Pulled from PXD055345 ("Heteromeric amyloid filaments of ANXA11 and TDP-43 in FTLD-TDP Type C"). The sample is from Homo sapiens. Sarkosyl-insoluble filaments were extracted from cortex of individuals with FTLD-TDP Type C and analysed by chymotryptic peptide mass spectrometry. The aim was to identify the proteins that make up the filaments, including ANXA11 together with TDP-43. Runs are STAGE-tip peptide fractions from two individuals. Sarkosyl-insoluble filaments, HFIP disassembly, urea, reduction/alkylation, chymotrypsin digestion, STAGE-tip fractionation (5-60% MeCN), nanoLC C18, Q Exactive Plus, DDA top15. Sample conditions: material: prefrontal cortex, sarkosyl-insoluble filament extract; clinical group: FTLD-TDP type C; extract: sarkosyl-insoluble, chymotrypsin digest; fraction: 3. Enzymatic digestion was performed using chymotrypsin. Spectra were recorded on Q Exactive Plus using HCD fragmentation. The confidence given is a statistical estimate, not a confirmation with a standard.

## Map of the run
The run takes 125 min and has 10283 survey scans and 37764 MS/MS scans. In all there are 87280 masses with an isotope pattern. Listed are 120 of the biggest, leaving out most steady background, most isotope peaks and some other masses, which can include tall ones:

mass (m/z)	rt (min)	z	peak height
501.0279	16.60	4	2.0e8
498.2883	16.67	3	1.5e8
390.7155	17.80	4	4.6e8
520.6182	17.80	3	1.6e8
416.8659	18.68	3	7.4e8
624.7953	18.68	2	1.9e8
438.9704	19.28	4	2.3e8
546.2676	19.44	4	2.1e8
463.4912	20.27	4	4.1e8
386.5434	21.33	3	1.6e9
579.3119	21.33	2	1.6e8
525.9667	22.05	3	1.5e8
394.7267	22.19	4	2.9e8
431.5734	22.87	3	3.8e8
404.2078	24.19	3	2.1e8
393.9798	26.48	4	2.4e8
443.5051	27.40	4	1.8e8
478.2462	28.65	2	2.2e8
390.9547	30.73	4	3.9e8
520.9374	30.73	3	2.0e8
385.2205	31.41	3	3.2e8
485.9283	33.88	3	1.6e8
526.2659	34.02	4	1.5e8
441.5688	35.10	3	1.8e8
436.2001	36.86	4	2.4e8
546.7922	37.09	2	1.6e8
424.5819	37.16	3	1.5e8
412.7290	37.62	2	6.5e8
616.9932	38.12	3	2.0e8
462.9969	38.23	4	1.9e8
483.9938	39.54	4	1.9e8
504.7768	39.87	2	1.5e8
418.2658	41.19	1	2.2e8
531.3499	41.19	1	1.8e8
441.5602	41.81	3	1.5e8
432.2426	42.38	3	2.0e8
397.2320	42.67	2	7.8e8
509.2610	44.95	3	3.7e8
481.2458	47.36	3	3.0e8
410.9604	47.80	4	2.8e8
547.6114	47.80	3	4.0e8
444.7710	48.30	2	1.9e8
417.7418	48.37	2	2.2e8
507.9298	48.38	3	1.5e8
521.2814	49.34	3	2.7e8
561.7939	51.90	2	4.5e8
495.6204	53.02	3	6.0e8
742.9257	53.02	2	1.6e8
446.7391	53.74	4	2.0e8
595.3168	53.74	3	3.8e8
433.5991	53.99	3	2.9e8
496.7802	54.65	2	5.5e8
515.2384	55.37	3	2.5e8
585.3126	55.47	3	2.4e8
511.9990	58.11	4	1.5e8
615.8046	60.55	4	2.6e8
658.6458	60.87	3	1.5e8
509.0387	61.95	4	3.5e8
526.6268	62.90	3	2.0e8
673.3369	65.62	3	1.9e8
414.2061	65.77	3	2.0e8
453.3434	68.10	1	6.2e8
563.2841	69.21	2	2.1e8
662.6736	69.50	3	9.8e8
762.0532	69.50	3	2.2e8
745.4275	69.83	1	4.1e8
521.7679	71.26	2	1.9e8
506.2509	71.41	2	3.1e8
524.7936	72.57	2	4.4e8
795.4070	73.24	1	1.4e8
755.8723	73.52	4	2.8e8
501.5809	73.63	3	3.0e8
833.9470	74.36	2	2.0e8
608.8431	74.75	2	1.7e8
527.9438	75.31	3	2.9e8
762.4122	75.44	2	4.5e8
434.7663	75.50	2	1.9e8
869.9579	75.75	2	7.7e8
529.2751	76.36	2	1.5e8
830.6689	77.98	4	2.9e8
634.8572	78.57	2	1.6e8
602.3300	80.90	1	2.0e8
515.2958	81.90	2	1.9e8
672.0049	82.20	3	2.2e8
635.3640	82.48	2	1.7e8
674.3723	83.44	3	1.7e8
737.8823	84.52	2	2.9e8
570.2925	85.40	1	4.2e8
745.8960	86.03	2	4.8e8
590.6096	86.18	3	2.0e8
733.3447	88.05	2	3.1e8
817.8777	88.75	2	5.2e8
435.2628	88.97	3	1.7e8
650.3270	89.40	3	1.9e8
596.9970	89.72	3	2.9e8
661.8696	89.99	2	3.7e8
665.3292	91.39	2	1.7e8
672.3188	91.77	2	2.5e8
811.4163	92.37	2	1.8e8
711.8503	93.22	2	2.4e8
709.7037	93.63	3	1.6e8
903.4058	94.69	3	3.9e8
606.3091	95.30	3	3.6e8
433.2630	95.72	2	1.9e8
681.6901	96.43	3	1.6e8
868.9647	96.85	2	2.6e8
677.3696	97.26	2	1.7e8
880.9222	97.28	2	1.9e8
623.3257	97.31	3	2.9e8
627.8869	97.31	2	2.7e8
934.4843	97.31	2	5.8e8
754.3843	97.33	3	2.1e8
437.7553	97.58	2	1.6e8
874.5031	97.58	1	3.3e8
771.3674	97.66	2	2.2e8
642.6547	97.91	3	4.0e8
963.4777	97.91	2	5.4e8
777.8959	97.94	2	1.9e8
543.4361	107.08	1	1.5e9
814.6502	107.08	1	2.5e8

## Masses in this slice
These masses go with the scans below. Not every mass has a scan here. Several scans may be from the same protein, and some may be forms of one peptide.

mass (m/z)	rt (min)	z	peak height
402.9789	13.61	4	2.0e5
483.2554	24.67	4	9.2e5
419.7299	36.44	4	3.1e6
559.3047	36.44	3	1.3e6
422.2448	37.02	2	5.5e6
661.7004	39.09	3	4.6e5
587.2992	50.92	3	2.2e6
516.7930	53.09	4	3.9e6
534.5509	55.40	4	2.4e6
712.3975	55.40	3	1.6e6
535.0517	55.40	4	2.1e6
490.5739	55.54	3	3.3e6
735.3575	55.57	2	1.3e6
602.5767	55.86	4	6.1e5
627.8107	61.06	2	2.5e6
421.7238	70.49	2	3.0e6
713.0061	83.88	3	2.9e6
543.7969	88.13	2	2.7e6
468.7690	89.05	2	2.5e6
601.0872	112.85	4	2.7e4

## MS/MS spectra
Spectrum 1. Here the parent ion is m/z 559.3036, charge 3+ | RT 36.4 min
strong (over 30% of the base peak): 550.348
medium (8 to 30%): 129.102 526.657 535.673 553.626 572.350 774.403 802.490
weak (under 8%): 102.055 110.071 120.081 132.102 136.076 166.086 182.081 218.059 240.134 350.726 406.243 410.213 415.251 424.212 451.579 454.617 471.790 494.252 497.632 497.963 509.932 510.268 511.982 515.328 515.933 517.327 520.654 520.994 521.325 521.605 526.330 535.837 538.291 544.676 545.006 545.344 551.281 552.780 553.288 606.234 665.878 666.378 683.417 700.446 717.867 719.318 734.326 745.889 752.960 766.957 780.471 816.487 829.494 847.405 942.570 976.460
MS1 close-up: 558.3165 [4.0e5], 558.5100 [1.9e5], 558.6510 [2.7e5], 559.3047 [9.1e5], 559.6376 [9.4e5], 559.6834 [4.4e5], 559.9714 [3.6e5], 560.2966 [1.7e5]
Best match: KGC[Carbamidomethyl]MEKIEKGQVRL
Confidence in the match: 0.99
Labelled peaks:
102.06	imm(E)
132.10	y1
350.73	y6++
406.24	y7-H2O++
415.25	y7++
424.21	b7++
471.79	y8++
515.33	y4
535.84	y9++
552.78	b9++
553.63	parent-NH3+++
572.35	y5
606.23	b5
665.88	y11++
666.38	y11++ M+1
683.42	y6-NH3
700.45	y6
734.33	b6
745.89	y12++
774.40	y13++
829.49	y7
847.41	b7
942.57	y8
976.46	b8

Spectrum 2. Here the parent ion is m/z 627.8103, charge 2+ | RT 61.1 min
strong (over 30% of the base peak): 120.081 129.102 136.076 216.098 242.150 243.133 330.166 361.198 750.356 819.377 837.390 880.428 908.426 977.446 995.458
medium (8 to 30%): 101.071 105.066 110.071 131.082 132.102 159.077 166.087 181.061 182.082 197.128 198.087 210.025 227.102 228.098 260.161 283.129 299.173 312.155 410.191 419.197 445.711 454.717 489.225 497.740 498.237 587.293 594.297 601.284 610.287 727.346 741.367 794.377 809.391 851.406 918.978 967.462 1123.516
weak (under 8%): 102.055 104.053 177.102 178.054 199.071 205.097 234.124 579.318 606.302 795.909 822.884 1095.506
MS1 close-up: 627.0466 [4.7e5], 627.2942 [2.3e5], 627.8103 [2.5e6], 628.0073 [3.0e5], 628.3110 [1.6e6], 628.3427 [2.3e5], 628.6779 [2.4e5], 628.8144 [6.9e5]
Best match: GFRPEYSASQL
Confidence in the match: 0.99
Labelled peaks:
101.07	imm(Q)
102.06	imm(E)
120.08	imm(F)
131.08	SA-CO internal
132.10	y1
136.08	imm(Y)
159.08	SA internal
177.10	a2
198.09	SQ-H2O internal
205.10	b2
216.10	SQ internal
227.10	PE internal
242.15	y2-H2O
243.13	y2-NH3
260.16	y2
330.17	y3-NH3
361.20	b3
410.19	b7-H2O++
419.20	b7++
445.71	b8-H2O++
454.72	b8++
489.23	b9-H2O++
498.24	b9++
587.29	b5
750.36	b6
809.39	a7
819.38	b7-H2O
837.39	b7
880.43	a8
908.43	b8
967.46	a9
977.45	b9-H2O
995.46	b9
1123.52	b10

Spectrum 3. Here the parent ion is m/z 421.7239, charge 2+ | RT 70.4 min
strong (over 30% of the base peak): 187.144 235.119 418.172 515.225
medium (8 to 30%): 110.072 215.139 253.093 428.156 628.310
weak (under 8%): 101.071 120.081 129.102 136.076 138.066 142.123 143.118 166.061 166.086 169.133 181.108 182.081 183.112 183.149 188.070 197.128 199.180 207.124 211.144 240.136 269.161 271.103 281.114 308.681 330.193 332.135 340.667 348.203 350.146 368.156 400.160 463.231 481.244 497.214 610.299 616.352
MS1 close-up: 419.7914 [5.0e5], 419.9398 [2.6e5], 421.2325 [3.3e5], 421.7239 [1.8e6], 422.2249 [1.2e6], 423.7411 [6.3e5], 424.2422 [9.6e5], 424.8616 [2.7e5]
Best match: TLIPHDF
Confidence in the match: 0.99
Labelled peaks:
110.07	imm(H)
120.08	imm(F)
166.09	y1
183.15	IP-CO internal
187.14	a2
197.13	b2-H2O
207.12	PH-CO internal
211.14	IP internal
215.14	b2
235.12	PH internal
253.09	HD internal
281.11	y2
348.20	IPH internal
350.15	PHD internal
400.16	y3-H2O
418.17	y3
463.23	IPHD internal
497.21	y4-H2O
515.23	y4
610.30	y5-H2O
628.31	y5

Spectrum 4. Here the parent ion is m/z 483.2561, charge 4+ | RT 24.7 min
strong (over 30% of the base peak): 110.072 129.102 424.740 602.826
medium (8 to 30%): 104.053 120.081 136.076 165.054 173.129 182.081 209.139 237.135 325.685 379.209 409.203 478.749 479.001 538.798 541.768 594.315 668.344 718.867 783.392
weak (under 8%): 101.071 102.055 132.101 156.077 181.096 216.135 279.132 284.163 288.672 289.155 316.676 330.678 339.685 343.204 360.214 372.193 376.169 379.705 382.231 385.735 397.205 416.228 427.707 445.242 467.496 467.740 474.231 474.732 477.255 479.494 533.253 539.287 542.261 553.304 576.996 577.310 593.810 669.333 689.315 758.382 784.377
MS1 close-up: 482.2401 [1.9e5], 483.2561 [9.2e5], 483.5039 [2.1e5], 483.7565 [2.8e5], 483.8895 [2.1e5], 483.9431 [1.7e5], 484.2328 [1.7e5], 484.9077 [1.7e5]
Best match: HVKETMQIDERKRPY
Confidence in the match: 0.99
Labelled peaks:
101.07	imm(Q)
102.06	imm(E)
104.05	imm(M)
110.07	imm(H)
136.08	imm(Y)
182.08	y1
209.14	a2
237.14	b2
279.13	y2
289.16	b5-H2O++
360.21	y5++
416.23	y6-NH3++
424.74	y6++
427.71	b7++
478.75	parent-H2O++++
479.00	parent-NH3++++
533.25	b9-NH3++
538.80	y8++
541.77	b9++
577.31	b5-H2O
594.32	y9-NH3++
602.83	y9++
668.34	y10++
718.87	y11++
783.39	y12++

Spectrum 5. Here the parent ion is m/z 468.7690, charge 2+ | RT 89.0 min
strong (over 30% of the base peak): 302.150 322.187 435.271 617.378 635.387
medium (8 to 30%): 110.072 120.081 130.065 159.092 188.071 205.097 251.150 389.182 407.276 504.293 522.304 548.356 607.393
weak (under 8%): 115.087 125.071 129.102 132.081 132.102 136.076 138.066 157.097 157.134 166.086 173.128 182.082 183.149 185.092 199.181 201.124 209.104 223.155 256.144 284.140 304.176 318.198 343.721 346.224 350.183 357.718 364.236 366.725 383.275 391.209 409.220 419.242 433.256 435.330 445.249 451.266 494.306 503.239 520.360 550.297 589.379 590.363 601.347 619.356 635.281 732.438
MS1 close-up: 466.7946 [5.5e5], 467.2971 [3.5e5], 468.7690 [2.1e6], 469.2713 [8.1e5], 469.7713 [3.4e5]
Best match: LAHILSPW
Confidence in the match: 0.99
Labelled peaks:
110.07	imm(H)
157.10	SP-CO internal
157.13	a2
159.09	imm(W)
173.13	LS-CO internal
185.09	SP internal
201.12	LS internal
205.10	y1
209.10	AH internal
223.16	HI-CO internal
251.15	HI internal
284.14	y2-H2O
302.15	y2
304.18	b3-H2O
318.20	b6++
322.19	b3
357.72	b7-H2O++
364.24	HIL internal
366.73	b7++
389.18	y3
407.28	a4
435.27	b4
451.27	HILS internal
520.36	a5
548.36	b5
607.39	a6
617.38	b6-H2O
635.39	b6
732.44	b7

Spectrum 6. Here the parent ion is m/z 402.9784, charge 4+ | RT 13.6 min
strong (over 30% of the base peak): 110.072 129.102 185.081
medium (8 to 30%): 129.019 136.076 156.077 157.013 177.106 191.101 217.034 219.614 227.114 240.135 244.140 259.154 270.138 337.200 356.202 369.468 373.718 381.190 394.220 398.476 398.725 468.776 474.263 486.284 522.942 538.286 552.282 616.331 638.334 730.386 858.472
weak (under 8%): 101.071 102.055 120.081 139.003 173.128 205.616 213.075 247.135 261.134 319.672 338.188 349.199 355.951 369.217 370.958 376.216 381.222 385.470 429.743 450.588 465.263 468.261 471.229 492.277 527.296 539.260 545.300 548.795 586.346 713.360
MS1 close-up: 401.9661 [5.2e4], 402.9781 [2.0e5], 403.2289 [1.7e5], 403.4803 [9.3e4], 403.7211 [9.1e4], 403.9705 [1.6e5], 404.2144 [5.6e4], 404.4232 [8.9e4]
Best match: SRHGTVIKGQERAVA
Confidence in the match: 0.99
Labelled peaks:
101.07	imm(Q)
102.06	imm(E)
110.07	imm(H)
191.10	b3++
219.61	b4++
227.11	b2-NH3
244.14	b2
261.13	b5-H2O++
270.14	b5++
319.67	b6++
376.22	b7++
381.22	y14++++
398.48	parent-H2O++++
398.73	parent-NH3++++
429.74	y8++
450.59	b12+++
468.78	b9++
471.23	GQER internal
474.26	b13+++
486.28	y9++
527.30	y5-H2O
539.26	b5
545.30	y5
586.35	y11++
638.33	b6
713.36	y7-NH3
730.39	y7
858.47	y8

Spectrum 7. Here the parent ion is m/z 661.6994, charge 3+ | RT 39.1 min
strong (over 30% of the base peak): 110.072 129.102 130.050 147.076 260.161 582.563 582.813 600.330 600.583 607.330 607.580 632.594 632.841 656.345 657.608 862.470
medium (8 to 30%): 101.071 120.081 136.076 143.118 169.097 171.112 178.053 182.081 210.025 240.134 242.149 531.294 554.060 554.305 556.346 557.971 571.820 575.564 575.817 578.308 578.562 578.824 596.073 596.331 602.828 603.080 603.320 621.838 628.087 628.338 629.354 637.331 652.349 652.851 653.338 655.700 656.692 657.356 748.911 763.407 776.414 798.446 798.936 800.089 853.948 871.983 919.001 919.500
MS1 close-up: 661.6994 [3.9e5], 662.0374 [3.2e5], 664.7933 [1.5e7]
Best match: ISAVHRNSAASGLFIQAIQ
Confidence in the match: 0.60
Not ruled out: something else (confidence 0.40)
Labelled peaks:
101.07	imm(Q)
110.07	imm(H)
120.08	imm(F)
130.05	y1-NH3
147.08	y1
242.15	y2-H2O
260.16	y2
632.84	b13++
655.70	parent-H2O+++
853.95	b17-NH3++
862.47	b17++
919.00	b18++
919.50	b18++ M+1

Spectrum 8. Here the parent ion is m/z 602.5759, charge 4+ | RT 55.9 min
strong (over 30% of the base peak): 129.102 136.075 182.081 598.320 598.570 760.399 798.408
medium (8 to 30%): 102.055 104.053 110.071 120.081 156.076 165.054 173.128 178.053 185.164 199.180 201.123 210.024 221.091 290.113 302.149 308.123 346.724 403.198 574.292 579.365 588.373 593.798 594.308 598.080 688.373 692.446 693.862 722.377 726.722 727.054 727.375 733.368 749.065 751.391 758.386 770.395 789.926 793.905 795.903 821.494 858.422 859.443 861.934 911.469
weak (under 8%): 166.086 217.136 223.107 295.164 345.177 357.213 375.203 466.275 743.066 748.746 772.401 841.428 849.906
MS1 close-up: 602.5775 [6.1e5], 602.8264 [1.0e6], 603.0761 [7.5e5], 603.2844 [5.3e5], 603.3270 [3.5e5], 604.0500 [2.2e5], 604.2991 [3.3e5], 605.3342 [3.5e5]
Best match: KTDIKVVDRDSEEAEIIRKY
Confidence in the match: 0.99
Labelled peaks:
102.06	imm(E)
136.08	imm(Y)
182.08	y1
345.18	b3
346.72	y5++
357.21	DIK internal
466.28	y3
579.37	y4
598.08	parent-H2O++++
598.32	parent-NH3++++
598.57	parent-NH3++++ M+1
688.37	y17+++
692.45	y5
693.86	b12++
726.72	y18+++
727.05	y18+++ M+1
758.39	b13++
760.40	y19+++
793.91	b14++
821.49	y6
849.91	b15-NH3++
858.42	b15++
861.93	y14++
911.47	y15++

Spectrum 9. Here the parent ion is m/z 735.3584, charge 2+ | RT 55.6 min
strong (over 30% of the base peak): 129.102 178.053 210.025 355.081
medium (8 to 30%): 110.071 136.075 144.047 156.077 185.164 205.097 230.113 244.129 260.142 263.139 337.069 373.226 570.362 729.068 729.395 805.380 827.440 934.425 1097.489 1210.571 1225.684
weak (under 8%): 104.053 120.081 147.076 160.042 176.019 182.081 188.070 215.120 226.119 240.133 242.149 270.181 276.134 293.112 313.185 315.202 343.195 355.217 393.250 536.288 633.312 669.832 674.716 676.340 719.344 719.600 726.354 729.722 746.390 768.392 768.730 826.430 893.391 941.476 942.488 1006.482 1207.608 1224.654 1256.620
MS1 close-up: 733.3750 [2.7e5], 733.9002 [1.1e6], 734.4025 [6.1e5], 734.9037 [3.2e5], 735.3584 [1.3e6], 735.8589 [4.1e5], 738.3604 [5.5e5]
Best match: MKLYEEKTGNAW
Confidence in the match: 0.99
Labelled peaks:
104.05	imm(M)
136.08	imm(Y)
205.10	y1
260.14	b2
276.13	y2
355.22	b3-H2O
373.23	b3
536.29	b4
633.31	b11++
669.83	y11++
676.34	y6
726.35	parent-H2O++
805.38	y7
934.43	y8
1006.48	b8-NH3
1097.49	y9
1210.57	y10

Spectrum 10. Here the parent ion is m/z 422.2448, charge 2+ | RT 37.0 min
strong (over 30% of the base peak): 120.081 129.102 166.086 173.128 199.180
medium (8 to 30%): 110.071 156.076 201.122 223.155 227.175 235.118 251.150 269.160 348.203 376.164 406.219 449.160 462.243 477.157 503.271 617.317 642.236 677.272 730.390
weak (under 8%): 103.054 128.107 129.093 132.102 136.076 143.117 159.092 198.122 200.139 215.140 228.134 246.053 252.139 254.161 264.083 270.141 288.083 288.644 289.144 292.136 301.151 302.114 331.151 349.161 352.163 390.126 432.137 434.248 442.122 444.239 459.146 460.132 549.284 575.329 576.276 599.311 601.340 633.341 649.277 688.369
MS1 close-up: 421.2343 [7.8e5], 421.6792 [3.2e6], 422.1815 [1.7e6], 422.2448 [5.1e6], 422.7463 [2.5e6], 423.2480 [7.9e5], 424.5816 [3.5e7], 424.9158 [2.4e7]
Best match: ILNPHIH
Confidence in the match: 0.90
Labelled peaks:
110.07	imm(H)
156.08	y1
199.18	a2
227.18	b2
251.15	y2-H2O
252.14	y4++
269.16	y2
348.20	PHI internal
349.16	NPH internal
406.22	y3
462.24	LNPH internal
503.27	y4
575.33	b5
617.32	y5

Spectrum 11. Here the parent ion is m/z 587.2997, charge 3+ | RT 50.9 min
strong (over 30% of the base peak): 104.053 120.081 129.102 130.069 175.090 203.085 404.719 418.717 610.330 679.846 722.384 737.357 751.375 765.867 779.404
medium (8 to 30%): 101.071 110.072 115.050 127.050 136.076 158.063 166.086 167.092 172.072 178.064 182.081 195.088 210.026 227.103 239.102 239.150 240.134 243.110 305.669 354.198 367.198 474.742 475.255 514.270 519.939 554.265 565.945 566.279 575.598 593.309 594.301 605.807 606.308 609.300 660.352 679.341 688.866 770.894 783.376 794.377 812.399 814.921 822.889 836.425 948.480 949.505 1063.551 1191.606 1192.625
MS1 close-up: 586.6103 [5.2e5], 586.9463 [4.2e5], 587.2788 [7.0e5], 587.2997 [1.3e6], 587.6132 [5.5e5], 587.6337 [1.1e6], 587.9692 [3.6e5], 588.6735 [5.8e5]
Best match: MAPERINPELNQKGY
Confidence in the match: 0.99
Labelled peaks:
101.07	imm(Q)
104.05	imm(M)
136.08	imm(Y)
175.09	a2
182.08	y1
203.09	b2
239.10	y2
367.20	y3
474.74	y8++
519.94	y13+++
609.30	y5
610.33	PERIN internal
722.38	y6
770.89	y13-NH3++
779.40	y13++
812.40	b7
814.92	y14++
948.48	y8

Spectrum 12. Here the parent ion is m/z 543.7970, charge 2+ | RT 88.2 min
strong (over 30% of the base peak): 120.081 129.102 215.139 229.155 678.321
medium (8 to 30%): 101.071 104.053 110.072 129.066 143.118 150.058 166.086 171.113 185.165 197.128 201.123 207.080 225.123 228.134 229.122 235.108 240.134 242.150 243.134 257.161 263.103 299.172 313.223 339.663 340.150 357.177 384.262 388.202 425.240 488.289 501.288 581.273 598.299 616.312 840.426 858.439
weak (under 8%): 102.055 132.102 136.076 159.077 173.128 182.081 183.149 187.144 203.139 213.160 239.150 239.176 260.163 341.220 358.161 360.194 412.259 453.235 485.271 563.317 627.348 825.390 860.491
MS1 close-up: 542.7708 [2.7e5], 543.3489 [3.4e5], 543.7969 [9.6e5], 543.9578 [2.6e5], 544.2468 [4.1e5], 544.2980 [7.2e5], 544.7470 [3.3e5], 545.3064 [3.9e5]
Best match: EIDLQKMPL
Confidence in the match: 0.99
Labelled peaks:
101.07	imm(Q)
102.06	a1
104.05	imm(M)
132.10	y1
215.14	a2
225.12	b2-H2O
229.16	y2
243.13	b2
340.15	b3-H2O
357.18	DLQ internal
358.16	b3
360.19	y3
388.20	QKM internal
453.24	b4-H2O
485.27	DLQK internal
488.29	y4
501.29	LQKM internal
840.43	b7-H2O
858.44	b7

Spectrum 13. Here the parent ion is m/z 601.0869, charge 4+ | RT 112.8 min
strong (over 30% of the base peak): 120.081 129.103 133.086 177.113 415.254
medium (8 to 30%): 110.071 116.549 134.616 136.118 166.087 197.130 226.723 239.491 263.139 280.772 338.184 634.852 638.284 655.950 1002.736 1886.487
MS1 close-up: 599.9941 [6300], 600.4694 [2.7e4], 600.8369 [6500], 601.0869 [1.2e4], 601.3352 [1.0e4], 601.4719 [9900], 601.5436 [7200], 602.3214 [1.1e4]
Best match: no reliable match

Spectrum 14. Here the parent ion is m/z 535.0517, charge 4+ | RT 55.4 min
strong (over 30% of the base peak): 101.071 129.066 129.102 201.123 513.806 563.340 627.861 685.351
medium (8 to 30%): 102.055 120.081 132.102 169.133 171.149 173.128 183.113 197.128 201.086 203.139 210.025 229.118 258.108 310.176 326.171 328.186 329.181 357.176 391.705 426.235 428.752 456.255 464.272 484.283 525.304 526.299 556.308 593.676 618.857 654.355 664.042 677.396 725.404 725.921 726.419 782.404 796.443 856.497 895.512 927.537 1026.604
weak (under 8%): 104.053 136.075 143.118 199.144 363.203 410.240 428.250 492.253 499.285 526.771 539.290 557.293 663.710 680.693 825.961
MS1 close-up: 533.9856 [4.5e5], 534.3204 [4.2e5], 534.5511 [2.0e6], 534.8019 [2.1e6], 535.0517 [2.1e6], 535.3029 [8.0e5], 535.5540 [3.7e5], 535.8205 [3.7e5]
Best match: GAEVKAEPVEVVAPRGKSGAAL isolated at M+2
Confidence in the match: 0.99
Labelled peaks:
101.07	a2
102.06	imm(E)
129.07	b2
132.10	y1
169.13	PV-CO internal
171.15	VV-CO internal
197.13	PV internal
199.14	VV internal
201.09	AE internal
201.12	EV-CO internal
203.14	y2
229.12	EV internal
258.11	b3
310.18	VEV-H2O internal
326.17	EPV internal
328.19	VEV internal
329.18	a4
357.18	b4
391.71	b8++
426.24	KAEP internal
428.25	AEVK internal
428.75	y9++
464.27	y10++
484.28	y15+++
513.81	y11++
556.31	b6
563.34	y12++
593.68	y18+++
618.86	y13-H2O++
627.86	y13++
677.40	y14++
685.35	b7
725.92	y15++
726.42	y15++ M+1
782.40	b8
825.96	y17++
856.50	y9
927.54	y10
1026.60	y11

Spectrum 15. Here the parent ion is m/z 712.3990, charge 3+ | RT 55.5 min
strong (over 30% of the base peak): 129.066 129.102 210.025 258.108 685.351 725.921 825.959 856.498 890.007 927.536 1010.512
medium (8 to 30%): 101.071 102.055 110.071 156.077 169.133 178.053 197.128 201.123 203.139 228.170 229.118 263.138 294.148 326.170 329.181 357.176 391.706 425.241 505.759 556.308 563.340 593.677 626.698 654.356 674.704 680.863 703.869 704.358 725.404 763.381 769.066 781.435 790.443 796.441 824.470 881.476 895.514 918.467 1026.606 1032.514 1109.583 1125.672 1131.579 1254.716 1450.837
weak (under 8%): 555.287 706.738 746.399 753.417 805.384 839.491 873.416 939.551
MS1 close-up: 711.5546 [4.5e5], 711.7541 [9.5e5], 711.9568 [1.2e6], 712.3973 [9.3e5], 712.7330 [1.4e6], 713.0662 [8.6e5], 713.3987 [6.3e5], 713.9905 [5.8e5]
Best match: GAEVKAEPVEVVAPRGKSGAAL
Confidence in the match: 0.99
Labelled peaks:
101.07	a2
102.06	imm(E)
129.07	b2
169.13	PV-CO internal
197.13	PV internal
201.12	EV-CO internal
203.14	y2
228.17	VK internal
229.12	EV internal
258.11	b3
326.17	EPV internal
329.18	a4
357.18	b4
391.71	b8++
425.24	PVEV internal
505.76	b10++
556.31	b6
563.34	y12++
626.70	y19+++
685.35	b7
725.92	y15++
781.44	y16-H2O++
790.44	y16++
825.96	y17++
856.50	y9
881.48	b9
890.01	y18++
927.54	y10
939.55	y19++
1010.51	b10
1026.61	y11
1109.58	b11
1125.67	y12
1254.72	y13
1450.84	y15

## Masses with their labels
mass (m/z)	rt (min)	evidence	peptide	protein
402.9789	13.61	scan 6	SRHGTVIKGQERAVA	SLU7
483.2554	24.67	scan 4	HVKETMQIDERKRPY	SLU7
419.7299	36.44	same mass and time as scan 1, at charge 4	KGC[Carbamidomethyl]MEKIEKGQVRL	PARP1
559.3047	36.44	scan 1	KGC[Carbamidomethyl]MEKIEKGQVRL	PARP1
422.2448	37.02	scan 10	ILNPHIH	-
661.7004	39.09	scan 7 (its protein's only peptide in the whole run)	ISAVHRNSAASGLFIQAIQ (uncertain)	HTT, if the peptide is right (rests on one peptide)
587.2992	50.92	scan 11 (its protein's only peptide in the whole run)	MAPERINPELNQKGY	MAP2K6 (or a close relative) (rests on one peptide)
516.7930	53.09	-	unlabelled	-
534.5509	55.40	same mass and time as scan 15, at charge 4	GAEVKAEPVEVVAPRGKSGAAL	PARP1
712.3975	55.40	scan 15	GAEVKAEPVEVVAPRGKSGAAL	PARP1
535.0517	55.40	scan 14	GAEVKAEPVEVVAPRGKSGAAL isolated at M+2	PARP1
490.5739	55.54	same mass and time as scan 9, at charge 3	MKLYEEKTGNAW	PARP1
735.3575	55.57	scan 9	MKLYEEKTGNAW	PARP1
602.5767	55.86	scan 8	KTDIKVVDRDSEEAEIIRKY	PARP1
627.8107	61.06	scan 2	GFRPEYSASQL	PARP1
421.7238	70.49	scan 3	TLIPHDF	PARP1
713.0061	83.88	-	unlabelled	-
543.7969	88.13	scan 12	EIDLQKMPL	PARP1
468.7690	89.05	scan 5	LAHILSPW	PARP1
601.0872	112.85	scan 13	unlabelled	-

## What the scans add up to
- Scans 1, 2, 3, 5, 8, 9, 12, 14 and 15: 8 peptides of Poly [ADP-ribose] polymerase 1 (PARP1, P09874). These scans cover residues 126-139, 171-181, 474-503, 615-626, 690-698, 738-744 and 798-817 of its 1014 residues.
- Scans 4 and 6: 2 peptides of Pre-mRNA-splicing factor SLU7 (SLU7, O95391). These scans cover residues 401-415 and 538-552 of its 586 residues.